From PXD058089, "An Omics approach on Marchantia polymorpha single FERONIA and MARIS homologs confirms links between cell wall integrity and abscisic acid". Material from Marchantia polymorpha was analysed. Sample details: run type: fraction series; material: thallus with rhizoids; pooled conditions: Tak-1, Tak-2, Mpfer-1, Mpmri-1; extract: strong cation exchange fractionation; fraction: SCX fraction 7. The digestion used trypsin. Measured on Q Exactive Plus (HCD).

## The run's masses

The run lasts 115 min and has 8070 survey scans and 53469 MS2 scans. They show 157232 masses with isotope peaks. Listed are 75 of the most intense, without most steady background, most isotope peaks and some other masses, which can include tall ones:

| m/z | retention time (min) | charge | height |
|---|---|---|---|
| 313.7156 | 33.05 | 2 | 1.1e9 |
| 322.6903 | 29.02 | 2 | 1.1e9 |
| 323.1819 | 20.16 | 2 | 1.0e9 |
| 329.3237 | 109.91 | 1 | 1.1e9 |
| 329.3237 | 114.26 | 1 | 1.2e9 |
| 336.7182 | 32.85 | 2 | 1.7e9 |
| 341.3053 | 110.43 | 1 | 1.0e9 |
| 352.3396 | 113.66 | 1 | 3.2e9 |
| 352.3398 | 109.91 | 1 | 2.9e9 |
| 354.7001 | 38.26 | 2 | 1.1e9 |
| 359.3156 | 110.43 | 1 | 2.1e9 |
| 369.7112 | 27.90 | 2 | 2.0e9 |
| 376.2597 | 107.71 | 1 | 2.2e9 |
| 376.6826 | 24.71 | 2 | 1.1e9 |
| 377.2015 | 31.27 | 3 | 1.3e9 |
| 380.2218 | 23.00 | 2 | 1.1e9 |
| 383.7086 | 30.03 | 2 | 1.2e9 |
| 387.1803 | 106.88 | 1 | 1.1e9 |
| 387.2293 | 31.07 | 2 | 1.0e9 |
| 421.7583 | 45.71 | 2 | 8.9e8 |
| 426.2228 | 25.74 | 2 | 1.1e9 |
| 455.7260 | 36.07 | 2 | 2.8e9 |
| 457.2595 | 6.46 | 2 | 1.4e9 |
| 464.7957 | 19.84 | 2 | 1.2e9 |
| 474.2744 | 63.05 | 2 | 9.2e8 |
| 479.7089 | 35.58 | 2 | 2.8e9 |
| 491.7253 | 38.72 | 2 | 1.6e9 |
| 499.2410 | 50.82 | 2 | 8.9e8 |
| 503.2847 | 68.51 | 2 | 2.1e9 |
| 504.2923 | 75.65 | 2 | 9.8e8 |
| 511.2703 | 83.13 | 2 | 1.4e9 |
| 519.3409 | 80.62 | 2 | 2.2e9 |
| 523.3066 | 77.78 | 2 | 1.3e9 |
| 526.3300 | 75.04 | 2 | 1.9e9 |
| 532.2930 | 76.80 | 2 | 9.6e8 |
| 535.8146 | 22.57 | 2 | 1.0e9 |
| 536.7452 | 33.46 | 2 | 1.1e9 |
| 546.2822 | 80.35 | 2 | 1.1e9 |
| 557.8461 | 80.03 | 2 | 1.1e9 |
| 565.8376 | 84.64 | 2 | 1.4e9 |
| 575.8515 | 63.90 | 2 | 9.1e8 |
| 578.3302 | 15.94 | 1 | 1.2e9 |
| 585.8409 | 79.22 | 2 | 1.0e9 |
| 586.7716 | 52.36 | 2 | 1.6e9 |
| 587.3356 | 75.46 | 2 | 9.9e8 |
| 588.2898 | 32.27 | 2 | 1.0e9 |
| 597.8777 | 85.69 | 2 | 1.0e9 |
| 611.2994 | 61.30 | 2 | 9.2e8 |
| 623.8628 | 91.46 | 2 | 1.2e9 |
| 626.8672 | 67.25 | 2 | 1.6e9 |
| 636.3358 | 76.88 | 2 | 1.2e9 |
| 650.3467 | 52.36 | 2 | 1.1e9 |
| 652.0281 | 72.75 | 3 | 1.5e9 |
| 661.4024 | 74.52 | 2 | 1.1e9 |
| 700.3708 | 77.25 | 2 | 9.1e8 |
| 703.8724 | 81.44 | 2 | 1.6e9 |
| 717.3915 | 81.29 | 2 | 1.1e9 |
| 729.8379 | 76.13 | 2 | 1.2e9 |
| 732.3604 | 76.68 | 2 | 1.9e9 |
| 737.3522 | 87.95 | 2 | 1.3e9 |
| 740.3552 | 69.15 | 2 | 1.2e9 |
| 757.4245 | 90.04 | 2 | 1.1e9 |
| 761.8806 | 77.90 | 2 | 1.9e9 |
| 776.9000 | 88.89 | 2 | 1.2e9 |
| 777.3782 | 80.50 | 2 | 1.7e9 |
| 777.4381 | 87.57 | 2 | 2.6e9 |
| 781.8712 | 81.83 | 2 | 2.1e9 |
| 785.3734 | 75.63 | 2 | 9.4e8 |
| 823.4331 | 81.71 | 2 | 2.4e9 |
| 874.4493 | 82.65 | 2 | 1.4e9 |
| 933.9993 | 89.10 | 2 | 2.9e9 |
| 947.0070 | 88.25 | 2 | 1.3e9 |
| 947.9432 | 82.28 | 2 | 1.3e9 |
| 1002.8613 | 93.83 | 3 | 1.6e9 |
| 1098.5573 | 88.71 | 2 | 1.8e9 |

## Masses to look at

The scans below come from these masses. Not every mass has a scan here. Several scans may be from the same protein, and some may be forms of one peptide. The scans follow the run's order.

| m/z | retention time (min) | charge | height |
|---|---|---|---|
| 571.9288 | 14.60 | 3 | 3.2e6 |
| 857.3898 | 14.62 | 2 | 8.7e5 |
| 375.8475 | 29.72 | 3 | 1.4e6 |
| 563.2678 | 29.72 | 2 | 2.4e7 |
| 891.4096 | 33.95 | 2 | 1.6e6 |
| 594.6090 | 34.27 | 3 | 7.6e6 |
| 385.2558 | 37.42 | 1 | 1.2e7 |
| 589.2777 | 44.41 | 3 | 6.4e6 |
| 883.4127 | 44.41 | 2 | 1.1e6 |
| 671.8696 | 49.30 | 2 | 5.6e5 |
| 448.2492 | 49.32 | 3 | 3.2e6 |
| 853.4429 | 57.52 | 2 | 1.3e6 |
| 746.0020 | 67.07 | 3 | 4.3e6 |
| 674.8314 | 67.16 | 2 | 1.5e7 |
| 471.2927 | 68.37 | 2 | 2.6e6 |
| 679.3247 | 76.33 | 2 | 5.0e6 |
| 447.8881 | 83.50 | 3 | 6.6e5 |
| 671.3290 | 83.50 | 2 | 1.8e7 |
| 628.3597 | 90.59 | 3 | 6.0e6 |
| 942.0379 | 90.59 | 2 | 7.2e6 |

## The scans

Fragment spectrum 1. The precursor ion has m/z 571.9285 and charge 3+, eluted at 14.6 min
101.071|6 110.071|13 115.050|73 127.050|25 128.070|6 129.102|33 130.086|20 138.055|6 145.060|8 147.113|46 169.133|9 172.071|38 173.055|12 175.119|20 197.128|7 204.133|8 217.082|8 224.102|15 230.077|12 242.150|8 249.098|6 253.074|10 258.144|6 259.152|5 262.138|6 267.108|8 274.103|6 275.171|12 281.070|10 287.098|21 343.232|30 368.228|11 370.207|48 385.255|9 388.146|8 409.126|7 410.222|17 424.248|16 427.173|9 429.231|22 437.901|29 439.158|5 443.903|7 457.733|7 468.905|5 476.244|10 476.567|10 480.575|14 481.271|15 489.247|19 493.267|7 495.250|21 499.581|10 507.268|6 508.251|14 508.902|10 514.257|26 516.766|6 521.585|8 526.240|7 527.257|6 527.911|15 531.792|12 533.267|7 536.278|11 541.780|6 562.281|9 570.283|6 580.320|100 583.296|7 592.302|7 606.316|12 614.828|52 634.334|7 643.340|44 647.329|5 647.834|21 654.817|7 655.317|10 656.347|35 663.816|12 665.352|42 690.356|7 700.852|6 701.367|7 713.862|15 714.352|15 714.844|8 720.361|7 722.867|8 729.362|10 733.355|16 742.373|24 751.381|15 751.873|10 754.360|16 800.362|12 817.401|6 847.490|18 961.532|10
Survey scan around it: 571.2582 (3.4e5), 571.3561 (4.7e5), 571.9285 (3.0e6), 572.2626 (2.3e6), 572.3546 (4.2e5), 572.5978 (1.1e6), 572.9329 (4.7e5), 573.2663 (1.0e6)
Fragment assignments: 147.113 [y1 +K]; 343.232 [y3 +PV]; 847.490 [y7]; 424.248 [y7++]; 961.532 [y8 +N]; 481.271 [y8++]; 531.792 [y9++ +T]; 580.320 [y10++ +P]; 663.816 [y11++ +S[Phospho]]; 800.362 [y14++ +GDT]; 115.050 [b2 +GG]; 172.071 [b3 +G]; 287.098 [b4 +D]; 388.146 [b5 +T]; 129.102 [y1-H2O]; 130.086 [y1-NH3]; 614.828 [y11-H3PO4++]; 654.817 [y11-H2O++]; 665.352 [y12-H3PO4++]; 722.867 [y13-H3PO4++]; 751.381 [y14-H3PO4++]; 230.077 [int. GGD]; 274.103 [int. GDT]; 110.071 [imm H]; 655.317 [y11-H2O++ isotope]
Assignment: GGGDTS[Phospho]PTNPNRHPVK (0.99)
From: non-specific serine/threonine protein kinase (AXG93_163s1400, A0A176VD59)

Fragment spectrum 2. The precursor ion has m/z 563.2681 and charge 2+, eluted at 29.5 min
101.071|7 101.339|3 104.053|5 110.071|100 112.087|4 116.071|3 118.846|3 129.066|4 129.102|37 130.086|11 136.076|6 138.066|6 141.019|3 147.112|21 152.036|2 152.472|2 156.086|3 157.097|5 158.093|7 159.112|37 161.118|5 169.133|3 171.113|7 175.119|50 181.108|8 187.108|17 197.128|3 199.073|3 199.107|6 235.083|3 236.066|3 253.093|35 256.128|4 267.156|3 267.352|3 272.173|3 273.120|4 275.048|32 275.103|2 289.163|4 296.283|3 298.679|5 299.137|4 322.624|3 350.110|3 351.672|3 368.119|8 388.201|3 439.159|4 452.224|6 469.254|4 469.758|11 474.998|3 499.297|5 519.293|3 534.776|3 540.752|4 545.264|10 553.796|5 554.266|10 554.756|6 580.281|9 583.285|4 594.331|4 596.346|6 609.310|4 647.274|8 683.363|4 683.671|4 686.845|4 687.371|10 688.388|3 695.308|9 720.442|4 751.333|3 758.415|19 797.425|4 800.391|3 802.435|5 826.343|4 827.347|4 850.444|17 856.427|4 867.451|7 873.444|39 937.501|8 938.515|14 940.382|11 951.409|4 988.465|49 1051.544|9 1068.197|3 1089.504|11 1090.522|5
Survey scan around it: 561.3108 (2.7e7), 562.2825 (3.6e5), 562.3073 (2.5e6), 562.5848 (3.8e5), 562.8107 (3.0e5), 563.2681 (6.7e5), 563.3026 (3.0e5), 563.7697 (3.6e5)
Fragment assignments: 175.119 [y1 +R]; 687.371 [y6]; 758.415 [y7 +A]; 873.444 [y8 +D]; 988.465 [y9 +D]; 253.093 [b2 +HD]; 368.119 [b3 +D]; 439.159 [b4 +A]; 951.409 [b9]; 158.093 [y1-NH3]; 273.120 [y2-NH3]; 856.427 [y8-NH3]; 235.083 [b2-H2O]; 350.110 [b3-H2O]; 554.266 [prec-H2O++]; 554.756 [prec-NH3++]; 101.071 [int. AG-CO]; 129.066 [int. AG]; 110.071 [imm H]; 112.087 [imm R-NH3]
Assignment: HDDAGNLIDR (0.99)
From: non-specific serine/threonine protein kinase (AXG93_163s1400, A0A176VD59)

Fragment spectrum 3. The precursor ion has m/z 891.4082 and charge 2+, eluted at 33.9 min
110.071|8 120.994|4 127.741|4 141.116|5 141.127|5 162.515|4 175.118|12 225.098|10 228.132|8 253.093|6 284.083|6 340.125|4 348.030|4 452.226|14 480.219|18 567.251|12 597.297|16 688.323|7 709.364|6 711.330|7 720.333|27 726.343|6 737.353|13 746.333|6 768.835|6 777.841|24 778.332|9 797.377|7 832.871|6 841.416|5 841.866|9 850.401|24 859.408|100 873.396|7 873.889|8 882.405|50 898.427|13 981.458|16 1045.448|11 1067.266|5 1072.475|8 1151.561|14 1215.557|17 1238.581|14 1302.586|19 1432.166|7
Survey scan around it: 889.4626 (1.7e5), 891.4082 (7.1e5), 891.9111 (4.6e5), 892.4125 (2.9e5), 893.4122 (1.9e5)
Fragment assignments: 175.118 [y1 +R]; 597.297 [y5]; 726.343 [y6 +E]; 797.377 [y7 +A]; 898.427 [y8 +T]; 1045.448 [y9 +M[Oxidation]]; 1215.557 [y11 +GI]; 1302.586 [y12 +S]; 720.333 [y13++ +H]; 777.841 [y14++ +D]; 841.866 [y15++ +Q]; 228.132 [b2 +VQ]; 480.219 [b4 +DH]; 567.251 [b5 +S]; 737.353 [b7 +GI]; 981.458 [y9-CH4SO]; 1151.561 [y11-CH4SO]; 711.330 [y13-H2O++]; 768.835 [y14-H2O++]; 832.871 [y15-H2O++]; 452.226 [a4]; 709.364 [a7]; 859.408 [prec-CH4SO++]; 882.405 [prec-H2O++]; 225.098 [int. HS]; 253.093 [int. DH]; 340.125 [int. DHS]; 110.071 [imm H]
Assignment: VQDHSGIM[Oxidation]TAETGTYR (0.99)
From: non-specific serine/threonine protein kinase (AXG93_163s1400, A0A176VD59)

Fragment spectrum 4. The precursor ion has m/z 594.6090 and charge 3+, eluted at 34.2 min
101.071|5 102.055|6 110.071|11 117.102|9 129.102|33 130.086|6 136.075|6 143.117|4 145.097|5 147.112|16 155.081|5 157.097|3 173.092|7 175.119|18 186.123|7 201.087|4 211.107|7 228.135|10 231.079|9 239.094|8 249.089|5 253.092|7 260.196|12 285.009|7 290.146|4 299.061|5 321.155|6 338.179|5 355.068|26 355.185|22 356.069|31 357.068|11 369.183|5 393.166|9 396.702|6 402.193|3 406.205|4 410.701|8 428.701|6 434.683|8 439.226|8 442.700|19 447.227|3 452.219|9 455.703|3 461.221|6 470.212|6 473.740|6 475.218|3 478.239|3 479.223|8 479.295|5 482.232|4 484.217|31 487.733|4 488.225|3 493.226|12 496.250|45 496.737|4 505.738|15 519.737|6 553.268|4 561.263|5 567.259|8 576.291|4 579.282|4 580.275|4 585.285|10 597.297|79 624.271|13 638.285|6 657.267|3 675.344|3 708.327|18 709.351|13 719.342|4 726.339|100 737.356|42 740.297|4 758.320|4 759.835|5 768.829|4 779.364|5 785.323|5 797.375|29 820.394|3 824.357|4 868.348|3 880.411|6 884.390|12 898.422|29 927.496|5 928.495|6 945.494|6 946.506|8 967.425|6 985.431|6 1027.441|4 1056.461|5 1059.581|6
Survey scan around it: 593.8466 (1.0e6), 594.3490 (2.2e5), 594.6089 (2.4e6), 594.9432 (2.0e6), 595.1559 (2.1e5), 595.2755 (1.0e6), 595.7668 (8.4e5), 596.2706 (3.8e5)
Same neutral mass as scan 3, at another charge and at about the same time. The peaks in common include scan 3's b2, b5, b7, y1, y5, y6, y7 and y8.
Fragment assignments: 175.119 [y1 +R]; 338.179 [y2 +Y]; 439.226 [y3 +T]; 496.250 [y4 +G]; 597.297 [y5 +T]; 726.339 [y6 +E]; 797.375 [y7 +A]; 898.422 [y8 +T]; 228.135 [b2 +VQ]; 567.259 [b5 +DHS]; 624.271 [b6 +G]; 737.356 [b7 +I]; 369.183 [b7++]; 884.390 [b8 +M[Oxidation]]; 442.700 [b8++]; 985.431 [b9 +T]; 493.226 [b9++]; 1056.461 [b10 +A]; 321.155 [y2-NH3]; 478.239 [y4-H2O]; 479.223 [y4-NH3]; 579.282 [y5-H2O]; 580.275 [y5-NH3]; 290.146 [y5-H2O++]; 708.327 [y6-H2O]; 779.364 [y7-H2O]; 880.411 [y8-H2O]; 1027.441 [y9-H2O]; 768.829 [y14-H2O++]; 211.107 [b2-NH3]; 719.342 [b7-H2O]; 820.394 [b8-CH4SO]; 967.425 [b9-H2O]; 484.217 [b9-H2O++]; 519.737 [b10-H2O++]; 145.097 [int. TA-CO]; 155.081 [int. TA-H2O]; 173.092 [int. TA]; 201.087 [int. AE]; 231.079 [int. M[Oxidation]T-H2O]; 249.089 [int. M[Oxidation]T]; 253.092 [int. DH]; 101.071 [imm Q]; 102.055 [imm E]; 110.071 [imm H]; 136.075 [imm Y]
Assignment: VQDHSGIM[Oxidation]TAETGTYR (0.99)
From: non-specific serine/threonine protein kinase (AXG93_163s1400, A0A176VD59)

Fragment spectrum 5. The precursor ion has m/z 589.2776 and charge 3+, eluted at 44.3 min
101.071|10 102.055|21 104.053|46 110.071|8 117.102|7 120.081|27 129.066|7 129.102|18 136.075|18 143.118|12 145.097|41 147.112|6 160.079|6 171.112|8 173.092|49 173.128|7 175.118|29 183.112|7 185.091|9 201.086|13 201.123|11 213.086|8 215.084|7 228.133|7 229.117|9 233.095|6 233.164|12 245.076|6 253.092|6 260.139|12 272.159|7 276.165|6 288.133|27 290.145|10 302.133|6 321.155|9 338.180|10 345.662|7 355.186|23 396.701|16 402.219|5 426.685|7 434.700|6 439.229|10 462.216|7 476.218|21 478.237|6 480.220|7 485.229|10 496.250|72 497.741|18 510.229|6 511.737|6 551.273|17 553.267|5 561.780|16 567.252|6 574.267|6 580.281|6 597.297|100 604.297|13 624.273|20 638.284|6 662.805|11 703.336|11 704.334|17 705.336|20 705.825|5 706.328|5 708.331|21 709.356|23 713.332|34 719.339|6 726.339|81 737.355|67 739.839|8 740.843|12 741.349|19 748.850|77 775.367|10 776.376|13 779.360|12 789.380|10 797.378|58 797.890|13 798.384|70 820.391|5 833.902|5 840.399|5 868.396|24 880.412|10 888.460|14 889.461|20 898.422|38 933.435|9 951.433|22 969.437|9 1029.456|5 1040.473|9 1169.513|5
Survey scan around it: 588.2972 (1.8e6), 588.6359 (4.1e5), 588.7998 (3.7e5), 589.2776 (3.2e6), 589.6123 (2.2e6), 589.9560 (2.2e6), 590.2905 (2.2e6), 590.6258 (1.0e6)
Relative to scan 3, this peptide measures about 15.99 Da lighter. Shared peaks include that scan's b4, b5, b7, y1, y5, y6, y7 and y8. Moved by the same mass: that scan's y9 to 1029.456.
Fragment assignments: 175.118 [y1 +R]; 338.180 [y2 +Y]; 439.229 [y3 +T]; 496.250 [y4 +G]; 597.297 [y5 +T]; 726.339 [y6 +E]; 797.378 [y7 +A]; 898.422 [y8 +T]; 1029.456 [y9 +M]; 228.133 [b2 +VQ]; 480.220 [b4 +DH]; 567.252 [b5 +S]; 624.273 [b6 +G]; 737.355 [b7 +I]; 868.396 [b8 +M]; 434.700 [b8++]; 969.437 [b9 +T]; 485.229 [b9++]; 1040.473 [b10 +A]; 1169.513 [b11 +E]; 321.155 [y2-NH3]; 478.237 [y4-H2O]; 290.145 [y5-H2O++]; 708.331 [y6-H2O]; 779.360 [y7-H2O]; 880.412 [y8-H2O]; 703.336 [y13-H2O++]; 719.339 [b7-H2O]; 951.433 [b9-H2O]; 476.218 [b9-H2O++]; 511.737 [b10-H2O++]; 705.825 [b14-H2O++]; 709.356 [a7]; 840.399 [a8]; 143.118 [int. GI-CO]; 145.097 [int. TA-CO]; 171.112 [int. GI]; 173.092 [int. TA]; 201.086 [int. AE]; 215.084 [int. MT-H2O]; 233.095 [int. MT]; 253.092 [int. DH]; 302.133 [int. TAE]; 101.071 [imm Q]; 102.055 [imm E]; 104.053 [imm M]; 110.071 [imm H]; 136.075 [imm Y]; 706.328 [b14-H2O++ isotope]
Assignment: VQDHSGIMTAETGTYR (0.99)
From: non-specific serine/threonine protein kinase (AXG93_163s1400, A0A176VD59)

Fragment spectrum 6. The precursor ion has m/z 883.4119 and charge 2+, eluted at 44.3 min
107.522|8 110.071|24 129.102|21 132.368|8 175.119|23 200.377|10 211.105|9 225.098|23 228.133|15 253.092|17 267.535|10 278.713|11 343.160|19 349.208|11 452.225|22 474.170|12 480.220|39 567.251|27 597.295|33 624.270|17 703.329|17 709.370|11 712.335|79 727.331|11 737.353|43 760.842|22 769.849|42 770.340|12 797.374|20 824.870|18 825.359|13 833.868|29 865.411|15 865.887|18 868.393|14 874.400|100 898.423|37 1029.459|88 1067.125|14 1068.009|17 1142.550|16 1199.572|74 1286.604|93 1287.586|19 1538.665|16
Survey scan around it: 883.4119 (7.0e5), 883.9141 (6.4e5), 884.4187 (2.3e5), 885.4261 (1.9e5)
Same neutral mass as scan 5, at another charge and at about the same time. Recurring here: scan 5's b6, b7, b8, y1, y5, y7, y8 and y9.
Fragment assignments: 175.119 [y1 +R]; 597.295 [y5]; 797.374 [y7 +AE]; 898.423 [y8 +T]; 1029.459 [y9 +M]; 1142.550 [y10 +I]; 1199.572 [y11 +G]; 1286.604 [y12 +S]; 712.335 [y13++ +H]; 1538.665 [y14 +D]; 769.849 [y14++]; 833.868 [y15++ +Q]; 228.133 [b2 +VQ]; 343.160 [b3 +D]; 480.220 [b4 +H]; 567.251 [b5 +S]; 624.270 [b6 +G]; 737.353 [b7 +I]; 868.393 [b8 +M]; 703.329 [y13-H2O++]; 760.842 [y14-H2O++]; 824.870 [y15-H2O++]; 825.359 [y15-NH3++]; 211.105 [b2-NH3]; 452.225 [a4]; 874.400 [prec-H2O++]; 225.098 [int. HS]; 253.092 [int. DH]; 110.071 [imm H]
Assignment: VQDHSGIMTAETGTYR (0.99)
From: non-specific serine/threonine protein kinase (AXG93_163s1400, A0A176VD59)

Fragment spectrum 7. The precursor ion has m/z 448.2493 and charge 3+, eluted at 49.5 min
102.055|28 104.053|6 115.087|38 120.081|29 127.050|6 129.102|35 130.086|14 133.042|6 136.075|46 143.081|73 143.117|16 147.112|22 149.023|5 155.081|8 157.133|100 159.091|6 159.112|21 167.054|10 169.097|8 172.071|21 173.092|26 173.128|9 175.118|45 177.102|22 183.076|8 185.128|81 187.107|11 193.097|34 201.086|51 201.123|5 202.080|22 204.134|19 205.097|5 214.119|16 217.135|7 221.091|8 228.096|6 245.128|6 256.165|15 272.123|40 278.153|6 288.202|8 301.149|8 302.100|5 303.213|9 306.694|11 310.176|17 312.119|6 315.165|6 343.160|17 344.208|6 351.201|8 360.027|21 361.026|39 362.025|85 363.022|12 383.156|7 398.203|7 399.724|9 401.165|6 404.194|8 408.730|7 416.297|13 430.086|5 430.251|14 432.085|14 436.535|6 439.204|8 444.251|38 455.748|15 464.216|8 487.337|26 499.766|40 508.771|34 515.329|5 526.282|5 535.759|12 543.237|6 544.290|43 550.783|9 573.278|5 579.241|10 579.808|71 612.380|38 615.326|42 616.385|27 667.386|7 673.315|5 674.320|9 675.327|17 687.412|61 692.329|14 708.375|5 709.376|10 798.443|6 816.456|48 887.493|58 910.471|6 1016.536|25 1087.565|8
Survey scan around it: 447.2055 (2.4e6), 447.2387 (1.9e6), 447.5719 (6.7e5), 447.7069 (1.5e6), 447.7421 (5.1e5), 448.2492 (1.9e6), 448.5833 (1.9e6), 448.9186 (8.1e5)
Fragment assignments: 175.118 [y1 +R]; 303.213 [y2 +K]; 416.297 [y3 +L]; 487.337 [y4 +A]; 687.412 [y6 +AE]; 344.208 [y6++]; 816.456 [y7 +E]; 408.730 [y7++]; 887.493 [y8 +A]; 444.251 [y8++]; 1016.536 [y9 +E]; 508.771 [y9++]; 1087.565 [y10 +A]; 544.290 [y10++]; 579.808 [y11++ +A]; 615.326 [y12++ +A]; 185.128 [b2 +LA]; 256.165 [b3 +A]; 798.443 [y7-H2O]; 399.724 [y7-H2O++]; 499.766 [y9-H2O++]; 157.133 [a2]; 115.087 [int. AA-CO]; 143.081 [int. AA]; 173.092 [int. AE-CO]; 183.076 [int. AE-H2O]; 201.086 [int. AE]; 214.119 [int. AAA]; 272.123 [int. AAE]; 343.160 [int. AAAE]; 401.165 [int. AEAE]; 102.055 [imm E]
Assignment: LAAAEAEAEALKR (0.99)
From: Uncharacterized protein (Mp_3g01370, A0AAF6AWA5)

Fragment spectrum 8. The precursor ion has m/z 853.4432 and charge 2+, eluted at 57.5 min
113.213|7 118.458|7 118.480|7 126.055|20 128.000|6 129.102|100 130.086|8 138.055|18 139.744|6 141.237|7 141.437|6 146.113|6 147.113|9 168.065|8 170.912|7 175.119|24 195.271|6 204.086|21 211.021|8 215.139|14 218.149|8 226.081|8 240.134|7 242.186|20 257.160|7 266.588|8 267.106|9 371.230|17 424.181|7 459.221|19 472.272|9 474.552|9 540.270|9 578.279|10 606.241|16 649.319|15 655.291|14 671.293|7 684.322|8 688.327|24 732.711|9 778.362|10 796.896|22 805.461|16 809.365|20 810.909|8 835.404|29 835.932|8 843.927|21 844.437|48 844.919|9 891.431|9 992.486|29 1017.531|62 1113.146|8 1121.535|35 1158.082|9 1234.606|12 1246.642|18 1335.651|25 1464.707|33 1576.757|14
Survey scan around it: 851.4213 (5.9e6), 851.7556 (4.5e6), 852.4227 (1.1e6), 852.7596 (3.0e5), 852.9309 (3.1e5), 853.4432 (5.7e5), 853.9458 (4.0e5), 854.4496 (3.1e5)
Fragment assignments: 147.113 [y1 +K]; 218.149 [y2 +A]; 578.279 [y6]; 649.319 [y7 +A]; 778.362 [y8 +E]; 891.431 [y9 +L]; 992.486 [y10 +T]; 1121.535 [y11 +E]; 1234.606 [y12 +L]; 1335.651 [y13 +T]; 1464.707 [y14 +E]; 796.896 [y15++ +K]; 242.186 [b2 +LK]; 371.230 [b3 +E]; 472.272 [b4 +T]; 129.102 [y1-H2O]; 130.086 [y1-NH3]; 459.221 [y5-H2O]; 844.437 [prec-H2O++]; 844.919 [prec-NH3++]
Assignment: LKETLETLEATGSDAK (0.99)
From: Uncharacterized protein (Mp_3g01370, A0AAF6AWA5)

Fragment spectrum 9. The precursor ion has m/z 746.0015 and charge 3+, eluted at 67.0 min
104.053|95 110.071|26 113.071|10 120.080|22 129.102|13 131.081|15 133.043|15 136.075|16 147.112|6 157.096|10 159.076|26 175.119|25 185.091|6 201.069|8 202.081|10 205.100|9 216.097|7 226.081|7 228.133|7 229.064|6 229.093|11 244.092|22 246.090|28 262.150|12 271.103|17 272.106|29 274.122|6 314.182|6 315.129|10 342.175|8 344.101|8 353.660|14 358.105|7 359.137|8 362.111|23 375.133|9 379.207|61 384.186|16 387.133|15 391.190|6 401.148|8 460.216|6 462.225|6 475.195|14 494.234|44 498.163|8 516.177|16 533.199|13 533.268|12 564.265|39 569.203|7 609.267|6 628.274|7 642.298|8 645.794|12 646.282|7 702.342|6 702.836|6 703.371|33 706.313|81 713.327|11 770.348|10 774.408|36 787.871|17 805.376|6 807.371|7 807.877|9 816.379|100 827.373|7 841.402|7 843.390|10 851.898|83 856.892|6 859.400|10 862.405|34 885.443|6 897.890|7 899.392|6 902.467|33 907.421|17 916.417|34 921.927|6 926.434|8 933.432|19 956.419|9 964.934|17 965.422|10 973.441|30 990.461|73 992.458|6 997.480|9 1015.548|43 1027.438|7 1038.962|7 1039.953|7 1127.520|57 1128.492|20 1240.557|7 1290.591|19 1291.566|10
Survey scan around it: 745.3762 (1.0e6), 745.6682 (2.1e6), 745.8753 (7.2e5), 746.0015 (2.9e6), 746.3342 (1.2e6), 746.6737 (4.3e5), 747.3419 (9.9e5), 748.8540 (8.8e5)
Fragment assignments: -
Assignment: none found

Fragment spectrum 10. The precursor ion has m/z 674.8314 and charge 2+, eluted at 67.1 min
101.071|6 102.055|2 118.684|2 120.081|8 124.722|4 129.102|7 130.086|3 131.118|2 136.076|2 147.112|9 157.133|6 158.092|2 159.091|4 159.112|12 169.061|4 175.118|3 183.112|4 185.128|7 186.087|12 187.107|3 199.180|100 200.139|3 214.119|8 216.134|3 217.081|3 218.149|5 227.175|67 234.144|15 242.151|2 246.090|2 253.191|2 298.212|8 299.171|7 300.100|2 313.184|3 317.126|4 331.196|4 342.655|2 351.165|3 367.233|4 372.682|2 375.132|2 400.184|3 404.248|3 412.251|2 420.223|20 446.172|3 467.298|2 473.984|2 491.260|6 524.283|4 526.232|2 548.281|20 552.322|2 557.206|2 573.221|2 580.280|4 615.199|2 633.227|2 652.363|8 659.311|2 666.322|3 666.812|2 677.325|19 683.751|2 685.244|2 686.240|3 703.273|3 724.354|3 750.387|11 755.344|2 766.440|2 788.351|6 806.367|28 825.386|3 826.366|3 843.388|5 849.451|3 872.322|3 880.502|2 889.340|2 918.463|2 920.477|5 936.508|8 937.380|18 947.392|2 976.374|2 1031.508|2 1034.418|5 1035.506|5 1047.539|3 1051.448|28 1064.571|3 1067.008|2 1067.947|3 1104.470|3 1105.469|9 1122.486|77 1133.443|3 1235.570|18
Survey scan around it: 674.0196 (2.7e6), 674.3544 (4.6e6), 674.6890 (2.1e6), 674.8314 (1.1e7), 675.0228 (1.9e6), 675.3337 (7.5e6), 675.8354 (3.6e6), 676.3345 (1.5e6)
Fragment assignments: 147.112 [y1 +K]; 234.144 [y2 +S]; 420.223 [y3 +W]; 491.260 [y4 +A]; 548.281 [y5 +G]; 677.325 [y6 +E]; 806.367 [y7 +E]; 1051.448 [y9 +NM]; 526.232 [y9++]; 1122.486 [y10 +A]; 1235.570 [y11 +L]; 227.175 [b2 +IL]; 298.212 [b3 +A]; 412.251 [b4 +N]; 129.102 [y1-H2O]; 130.086 [y1-NH3]; 216.134 [y2-H2O]; 659.311 [y6-H2O]; 788.351 [y7-H2O]; 1034.418 [y9-NH3]; 1104.470 [y10-H2O]; 1105.469 [y10-NH3]; 199.180 [a2]; 666.322 [prec-NH3++]; 157.133 [int. LA-CO]; 158.092 [int. AN-CO]; 185.128 [int. LA]; 186.087 [int. AN]; 246.090 [int. NM]; 299.171 [int. LAN]; 317.126 [int. ANM]; 375.132 [int. NME]; 446.172 [int. ANME]; 102.055 [imm E]; 159.091 [imm W]
Assignment: ILANMEEGAWSK (0.99)
From: non-specific serine/threonine protein kinase (AXG93_163s1400, A0A176VD59)
Probably co-isolated: ENNKNTAALQGNITFSVAK (3+, m/z 674.02): 218.149 [y2]; 404.248 [y4]; 652.363 [y6]; 843.388 [b8]; 936.508 [y9]; 1064.571 [y10]

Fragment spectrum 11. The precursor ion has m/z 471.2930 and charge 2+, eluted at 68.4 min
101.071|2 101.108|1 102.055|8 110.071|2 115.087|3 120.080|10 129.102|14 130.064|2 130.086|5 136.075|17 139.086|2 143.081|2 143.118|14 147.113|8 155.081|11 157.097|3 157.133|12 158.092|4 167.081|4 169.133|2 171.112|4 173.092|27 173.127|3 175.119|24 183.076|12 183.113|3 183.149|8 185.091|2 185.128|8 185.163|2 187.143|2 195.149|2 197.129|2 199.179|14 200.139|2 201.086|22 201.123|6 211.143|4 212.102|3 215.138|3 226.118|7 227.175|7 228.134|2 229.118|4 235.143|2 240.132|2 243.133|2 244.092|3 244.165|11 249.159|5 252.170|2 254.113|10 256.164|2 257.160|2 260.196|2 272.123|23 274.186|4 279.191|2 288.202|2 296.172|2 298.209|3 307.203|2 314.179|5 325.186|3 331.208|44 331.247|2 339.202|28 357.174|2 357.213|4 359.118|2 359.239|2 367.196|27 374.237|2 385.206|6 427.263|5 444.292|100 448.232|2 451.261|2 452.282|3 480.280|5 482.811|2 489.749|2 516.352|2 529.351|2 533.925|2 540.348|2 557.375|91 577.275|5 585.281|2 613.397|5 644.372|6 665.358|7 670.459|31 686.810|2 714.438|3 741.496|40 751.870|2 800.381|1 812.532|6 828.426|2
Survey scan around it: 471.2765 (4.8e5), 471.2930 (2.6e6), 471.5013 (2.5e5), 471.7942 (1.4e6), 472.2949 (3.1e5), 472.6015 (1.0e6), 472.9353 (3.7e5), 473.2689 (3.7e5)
Fragment assignments: 175.119 [y1 +R]; 274.186 [y2 +V]; 331.208 [y3 +G]; 444.292 [y4 +L]; 557.375 [y5 +I]; 279.191 [y5++]; 670.459 [y6 +L]; 741.496 [y7 +A]; 812.532 [y8 +A]; 201.086 [b2 +EA]; 272.123 [b3 +A]; 385.206 [b4 +L]; 158.092 [y1-NH3]; 257.160 [y2-NH3]; 314.179 [y3-NH3]; 427.263 [y4-NH3]; 540.348 [y5-NH3]; 183.076 [b2-H2O]; 254.113 [b3-H2O]; 367.196 [b4-H2O]; 480.280 [b5-H2O]; 102.055 [a1]; 173.092 [a2]; 357.213 [a4]; 115.087 [int. AA-CO]; 129.102 [int. GV-CO]; 143.081 [int. AA]; 143.118 [int. LG-CO]; 157.097 [int. GV]; 157.133 [int. AL-CO]; 171.112 [int. LG]; 185.128 [int. AL]; 199.179 [int. LI-CO]; 227.175 [int. LI]; 256.164 [int. AAL]; 298.209 [int. ALI]
Assignment: EAALILGVR (0.99)
From: J domain-containing protein (AXG93_3902s1090, A0A176WDP8)

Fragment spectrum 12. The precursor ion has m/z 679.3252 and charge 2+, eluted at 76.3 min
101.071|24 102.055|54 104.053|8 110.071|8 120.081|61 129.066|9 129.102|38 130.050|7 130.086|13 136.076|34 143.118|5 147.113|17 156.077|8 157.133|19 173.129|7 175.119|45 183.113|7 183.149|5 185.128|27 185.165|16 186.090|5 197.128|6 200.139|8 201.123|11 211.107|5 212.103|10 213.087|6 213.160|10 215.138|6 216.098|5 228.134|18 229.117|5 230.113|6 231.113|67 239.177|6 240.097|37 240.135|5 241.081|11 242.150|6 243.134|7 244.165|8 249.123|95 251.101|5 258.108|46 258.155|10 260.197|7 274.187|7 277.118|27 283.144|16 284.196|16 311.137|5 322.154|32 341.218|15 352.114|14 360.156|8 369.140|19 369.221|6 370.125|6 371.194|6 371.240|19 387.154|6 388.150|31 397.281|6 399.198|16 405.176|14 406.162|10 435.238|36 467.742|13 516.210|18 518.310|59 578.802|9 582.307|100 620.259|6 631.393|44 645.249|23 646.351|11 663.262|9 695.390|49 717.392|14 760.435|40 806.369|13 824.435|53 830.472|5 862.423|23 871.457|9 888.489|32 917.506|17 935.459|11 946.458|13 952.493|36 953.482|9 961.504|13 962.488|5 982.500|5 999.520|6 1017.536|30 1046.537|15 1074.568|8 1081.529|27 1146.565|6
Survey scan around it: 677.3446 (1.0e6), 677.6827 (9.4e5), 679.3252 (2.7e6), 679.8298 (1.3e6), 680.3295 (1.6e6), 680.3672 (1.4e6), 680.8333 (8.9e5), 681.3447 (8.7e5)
Fragment assignments: 175.119 [y1 +R]; 322.154 [y2 +M[Oxidation]]; 435.238 [y3 +I]; 582.307 [y4 +F]; 695.390 [y5 +I]; 824.435 [y6 +E]; 952.493 [y7 +Q]; 1081.529 [y8 +E]; 277.118 [b2 +EF]; 406.162 [b3 +E]; 663.262 [b5 +QE]; 258.155 [y2-CH4SO]; 371.240 [y3-CH4SO]; 518.310 [y4-CH4SO]; 631.393 [y5-CH4SO]; 760.435 [y6-CH4SO]; 888.489 [y7-CH4SO]; 935.459 [y7-NH3]; 467.742 [y7-H2O++]; 1017.536 [y8-CH4SO]; 388.150 [b3-H2O]; 516.210 [b4-H2O]; 645.249 [b5-H2O]; 102.055 [a1]; 249.123 [a2]; 369.140 [int. EQE-H2O]; 371.194 [int. QEI]; 387.154 [int. EQE]; 405.176 [int. FEQ]; 101.071 [imm Q]; 104.053 [imm M]; 120.081 [imm F]
Assignment: EFEQEIFIM[Oxidation]R (0.99)
From: non-specific serine/threonine protein kinase (AXG93_163s1400, A0A176VD59)

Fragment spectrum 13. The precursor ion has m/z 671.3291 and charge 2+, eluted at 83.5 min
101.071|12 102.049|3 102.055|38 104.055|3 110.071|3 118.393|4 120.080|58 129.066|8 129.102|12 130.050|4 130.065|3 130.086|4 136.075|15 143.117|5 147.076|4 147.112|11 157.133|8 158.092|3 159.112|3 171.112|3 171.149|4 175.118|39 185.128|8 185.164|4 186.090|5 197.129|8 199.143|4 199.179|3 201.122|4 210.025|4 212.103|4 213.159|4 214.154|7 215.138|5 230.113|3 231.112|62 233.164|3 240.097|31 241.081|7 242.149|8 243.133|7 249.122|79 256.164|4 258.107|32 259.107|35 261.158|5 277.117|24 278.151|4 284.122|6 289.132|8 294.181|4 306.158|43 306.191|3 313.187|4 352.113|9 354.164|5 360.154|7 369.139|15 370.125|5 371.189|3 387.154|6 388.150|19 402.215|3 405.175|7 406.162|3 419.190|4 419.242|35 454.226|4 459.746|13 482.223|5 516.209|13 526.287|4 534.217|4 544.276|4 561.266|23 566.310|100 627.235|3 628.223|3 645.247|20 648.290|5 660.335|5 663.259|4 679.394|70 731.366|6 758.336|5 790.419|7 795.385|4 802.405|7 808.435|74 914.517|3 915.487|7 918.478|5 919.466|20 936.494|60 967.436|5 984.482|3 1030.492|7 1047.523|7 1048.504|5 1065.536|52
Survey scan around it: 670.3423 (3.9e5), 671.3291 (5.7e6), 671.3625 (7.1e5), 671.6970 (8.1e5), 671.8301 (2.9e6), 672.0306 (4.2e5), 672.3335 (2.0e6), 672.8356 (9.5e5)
Against scan 12, the neutral mass is about 15.99 Da lighter. Recurring here: scan 12's b2, b3, b5 and y1. Shifted by that mass: that scan's y2 to 306.158, y3 to 419.242, y4 to 566.310, y5 to 679.394, y6 to 808.435.
Fragment assignments: 175.118 [y1 +R]; 306.158 [y2 +M]; 419.242 [y3 +I]; 566.310 [y4 +F]; 679.394 [y5 +I]; 808.435 [y6 +E]; 936.494 [y7 +Q]; 1065.536 [y8 +E]; 277.117 [b2 +EF]; 406.162 [b3 +E]; 534.217 [b4 +Q]; 663.259 [b5 +E]; 158.092 [y1-NH3]; 289.132 [y2-NH3]; 402.215 [y3-NH3]; 790.419 [y6-H2O]; 918.478 [y7-H2O]; 919.466 [y7-NH3]; 459.746 [y7-H2O++]; 1047.523 [y8-H2O]; 1048.504 [y8-NH3]; 259.107 [b2-H2O]; 388.150 [b3-H2O]; 516.209 [b4-H2O]; 645.247 [b5-H2O]; 758.336 [b6-H2O]; 102.055 [a1]; 249.122 [a2]; 215.138 [int. EI-CO]; 230.113 [int. EQ-CO]; 233.164 [int. IF-CO]; 240.097 [int. EQ-H2O]; 243.133 [int. EI]; 258.107 [int. EQ]; 261.158 [int. IF]; 371.189 [int. QEI]; 405.175 [int. FEQ]; 101.071 [imm Q]; 104.055 [imm M]; 120.080 [imm F]
Assignment: EFEQEIFIMR (0.99)
From: non-specific serine/threonine protein kinase (AXG93_163s1400, A0A176VD59)

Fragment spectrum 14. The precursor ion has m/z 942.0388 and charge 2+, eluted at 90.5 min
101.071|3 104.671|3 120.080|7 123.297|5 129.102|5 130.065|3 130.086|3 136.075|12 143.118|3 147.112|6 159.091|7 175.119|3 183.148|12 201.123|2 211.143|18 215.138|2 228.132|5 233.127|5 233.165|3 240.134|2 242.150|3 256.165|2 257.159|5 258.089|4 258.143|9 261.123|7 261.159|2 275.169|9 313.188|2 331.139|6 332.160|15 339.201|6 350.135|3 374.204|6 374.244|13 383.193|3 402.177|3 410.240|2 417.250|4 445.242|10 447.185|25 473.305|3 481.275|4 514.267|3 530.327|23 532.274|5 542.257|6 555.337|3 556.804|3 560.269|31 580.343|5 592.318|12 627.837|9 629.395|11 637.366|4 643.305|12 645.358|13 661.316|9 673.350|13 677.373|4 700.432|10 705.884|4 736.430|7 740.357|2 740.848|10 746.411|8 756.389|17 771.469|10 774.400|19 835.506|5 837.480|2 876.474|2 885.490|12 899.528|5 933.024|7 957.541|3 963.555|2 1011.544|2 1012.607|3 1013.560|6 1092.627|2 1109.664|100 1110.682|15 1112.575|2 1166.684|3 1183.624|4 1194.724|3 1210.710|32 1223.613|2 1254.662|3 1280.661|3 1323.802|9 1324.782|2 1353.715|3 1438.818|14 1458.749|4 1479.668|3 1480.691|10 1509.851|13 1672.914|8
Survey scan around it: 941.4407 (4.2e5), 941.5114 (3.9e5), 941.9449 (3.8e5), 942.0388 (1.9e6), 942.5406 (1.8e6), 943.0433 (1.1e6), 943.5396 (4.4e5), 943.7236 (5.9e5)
Fragment assignments: 147.112 [y1 +K]; 275.169 [y2 +Q]; 473.305 [y4 +VV]; 530.327 [y5 +G]; 629.395 [y6 +V]; 700.432 [y7 +A]; 771.469 [y8 +A]; 899.528 [y9 +Q]; 1012.607 [y10 +L]; 1109.664 [y11 +P]; 555.337 [y11++]; 1210.710 [y12 +T]; 1323.802 [y13 +L]; 1438.818 [y14 +D]; 1672.914 [y16 +YA]; 885.490 [y17++ +P]; 211.143 [b2 +LP]; 374.204 [b3 +Y]; 445.242 [b4 +A]; 560.269 [b5 +D]; 673.350 [b6 +L]; 774.400 [b7 +T]; 1183.624 [b11]; 1254.662 [b12 +A]; 129.102 [y1-H2O]; 130.086 [y1-NH3]; 257.159 [y2-H2O]; 258.143 [y2-NH3]; 1092.627 [y11-NH3]; 876.474 [y17-H2O++]; 542.257 [b5-H2O]; 756.389 [b7-H2O]; 183.148 [a2]; 417.250 [a4]; 532.274 [a5]; 645.358 [a6]; 933.024 [prec-H2O++]; 215.138 [int. LT]; 228.132 [int. VQ]; 233.127 [int. PY-CO]; 242.150 [int. LQ]; 256.165 [int. VGV]; 261.123 [int. PY]; 313.188 [int. LQA]; 332.160 [int. PYA]; 339.201 [int. PLQ]; 350.135 [int. YAD]; 410.240 [int. PLQA]; 447.185 [int. PYAD]; 481.275 [int. PLQAA]; 580.343 [int. PLQAAV]; 661.316 [int. PYADLT]; 101.071 [imm Q]; 136.075 [imm Y]
Assignment: LPYADLTPLQAAVGVVQK (0.99)
From: non-specific serine/threonine protein kinase (AXG93_163s1400, A0A176VD59)

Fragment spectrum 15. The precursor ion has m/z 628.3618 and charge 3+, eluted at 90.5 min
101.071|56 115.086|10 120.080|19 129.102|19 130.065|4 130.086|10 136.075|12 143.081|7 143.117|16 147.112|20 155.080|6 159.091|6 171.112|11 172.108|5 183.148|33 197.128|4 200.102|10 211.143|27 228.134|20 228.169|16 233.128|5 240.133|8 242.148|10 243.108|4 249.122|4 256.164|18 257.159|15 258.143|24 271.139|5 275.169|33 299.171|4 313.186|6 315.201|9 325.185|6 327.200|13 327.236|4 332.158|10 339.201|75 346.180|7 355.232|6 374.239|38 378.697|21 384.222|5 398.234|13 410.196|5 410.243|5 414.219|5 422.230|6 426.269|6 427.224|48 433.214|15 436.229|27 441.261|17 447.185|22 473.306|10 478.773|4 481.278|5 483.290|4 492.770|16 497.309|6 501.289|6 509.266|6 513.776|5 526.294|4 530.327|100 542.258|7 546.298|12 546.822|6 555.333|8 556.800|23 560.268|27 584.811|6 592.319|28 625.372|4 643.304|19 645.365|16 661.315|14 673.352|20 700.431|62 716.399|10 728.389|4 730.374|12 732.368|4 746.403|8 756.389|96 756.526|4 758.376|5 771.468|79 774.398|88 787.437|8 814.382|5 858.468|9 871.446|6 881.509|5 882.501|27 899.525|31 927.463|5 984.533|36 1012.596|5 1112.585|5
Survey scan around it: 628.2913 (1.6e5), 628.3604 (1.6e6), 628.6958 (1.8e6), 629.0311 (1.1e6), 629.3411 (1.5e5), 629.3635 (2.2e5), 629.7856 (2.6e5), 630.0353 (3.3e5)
Same neutral mass as scan 14, in a different charge state and at about the same time. The peaks in common include that scan's y1, y2, y4, y5, y7, y8, y9 and y11++.
Fragment assignments: 147.112 [y1 +K]; 275.169 [y2 +Q]; 374.239 [y3 +V]; 473.306 [y4 +V]; 530.327 [y5 +G]; 315.201 [y6++ +V]; 700.431 [y7 +A]; 771.468 [y8 +A]; 899.525 [y9 +Q]; 555.333 [y11++ +PL]; 211.143 [b2 +LP]; 560.268 [b5 +YAD]; 673.352 [b6 +L]; 774.398 [b7 +T]; 871.446 [b8 +P]; 984.533 [b9 +L]; 1112.585 [b10 +Q]; 129.102 [y1-H2O]; 130.086 [y1-NH3]; 257.159 [y2-H2O]; 258.143 [y2-NH3]; 882.501 [y9-NH3]; 546.822 [y11-NH3++]; 542.258 [b5-H2O]; 756.389 [b7-H2O]; 183.148 [a2]; 746.403 [a7]; 115.086 [int. AA-CO]; 143.081 [int. AA]; 143.117 [int. AV-CO]; 171.112 [int. AV]; 172.108 [int. QA-CO]; 200.102 [int. QA]; 228.134 [int. VQ]; 242.148 [int. LQ]; 256.164 [int. VGV]; 271.139 [int. QAA]; 299.171 [int. AAVG]; 313.186 [int. LQA]; 327.200 [int. VVQ]; 332.158 [int. PYA]; 339.201 [int. PLQ]; 355.232 [int. VGVV]; 384.222 [int. LQAA]; 447.185 [int. PYAD]; 481.278 [int. PLQAA]; 661.315 [int. PYADLT]; 101.071 [imm Q]; 136.075 [imm Y]
Assignment: LPYADLTPLQAAVGVVQK (0.98)
From: non-specific serine/threonine protein kinase (AXG93_163s1400, A0A176VD59)

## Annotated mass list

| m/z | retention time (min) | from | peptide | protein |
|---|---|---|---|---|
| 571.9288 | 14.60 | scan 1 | GGGDTS[Phospho]PTNPNRHPVK | non-specific serine/threonine protein kinase (A0A176VD59) |
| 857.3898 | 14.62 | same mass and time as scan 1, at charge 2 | GGGDTS[Phospho]PTNPNRHPVK | non-specific serine/threonine protein kinase (A0A176VD59) |
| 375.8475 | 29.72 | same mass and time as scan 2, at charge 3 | HDDAGNLIDR | non-specific serine/threonine protein kinase (A0A176VD59) |
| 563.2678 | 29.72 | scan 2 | HDDAGNLIDR | non-specific serine/threonine protein kinase (A0A176VD59) |
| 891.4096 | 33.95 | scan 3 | VQDHSGIM[Oxidation]TAETGTYR | non-specific serine/threonine protein kinase (A0A176VD59) |
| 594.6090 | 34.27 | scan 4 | VQDHSGIM[Oxidation]TAETGTYR | non-specific serine/threonine protein kinase (A0A176VD59) |
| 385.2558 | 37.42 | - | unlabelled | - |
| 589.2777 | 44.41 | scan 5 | VQDHSGIMTAETGTYR | non-specific serine/threonine protein kinase (A0A176VD59) |
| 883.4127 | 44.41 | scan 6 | VQDHSGIMTAETGTYR | non-specific serine/threonine protein kinase (A0A176VD59) |
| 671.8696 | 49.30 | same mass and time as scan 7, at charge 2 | LAAAEAEAEALKR | Uncharacterized protein (A0AAF6AWA5) |
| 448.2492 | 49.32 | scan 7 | LAAAEAEAEALKR | Uncharacterized protein (A0AAF6AWA5) |
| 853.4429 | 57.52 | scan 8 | LKETLETLEATGSDAK | Uncharacterized protein (A0AAF6AWA5) |
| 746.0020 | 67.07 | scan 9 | unlabelled | - |
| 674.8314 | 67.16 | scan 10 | ILANMEEGAWSK | non-specific serine/threonine protein kinase (A0A176VD59) |
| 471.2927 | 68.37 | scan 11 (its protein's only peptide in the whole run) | EAALILGVR | J domain-containing protein (A0A176WDP8) (rests on one peptide) |
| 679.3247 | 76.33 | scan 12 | EFEQEIFIM[Oxidation]R | non-specific serine/threonine protein kinase (A0A176VD59) |
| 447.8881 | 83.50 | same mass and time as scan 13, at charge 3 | EFEQEIFIMR | non-specific serine/threonine protein kinase (A0A176VD59) |
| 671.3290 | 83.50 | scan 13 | EFEQEIFIMR | non-specific serine/threonine protein kinase (A0A176VD59) |
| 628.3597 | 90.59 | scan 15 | LPYADLTPLQAAVGVVQK | non-specific serine/threonine protein kinase (A0A176VD59) |
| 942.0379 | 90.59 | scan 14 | LPYADLTPLQAAVGVVQK | non-specific serine/threonine protein kinase (A0A176VD59) |

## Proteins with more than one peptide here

- Scans 1, 2, 3, 4, 5, 6, 10, 12, 13, 14 and 15: 6 peptides of non-specific serine/threonine protein kinase (AXG93_163s1400, A0A176VD59). These scans cover residues 15-30, 136-145, 264-275, 358-367, 462-477 and 510-527 of its 600 residues.
- Scans 7 and 8: 2 peptides of Uncharacterized protein (Mp_3g01370, A0AAF6AWA5). These scans cover residues 95-107 and 233-248 of its 353 residues.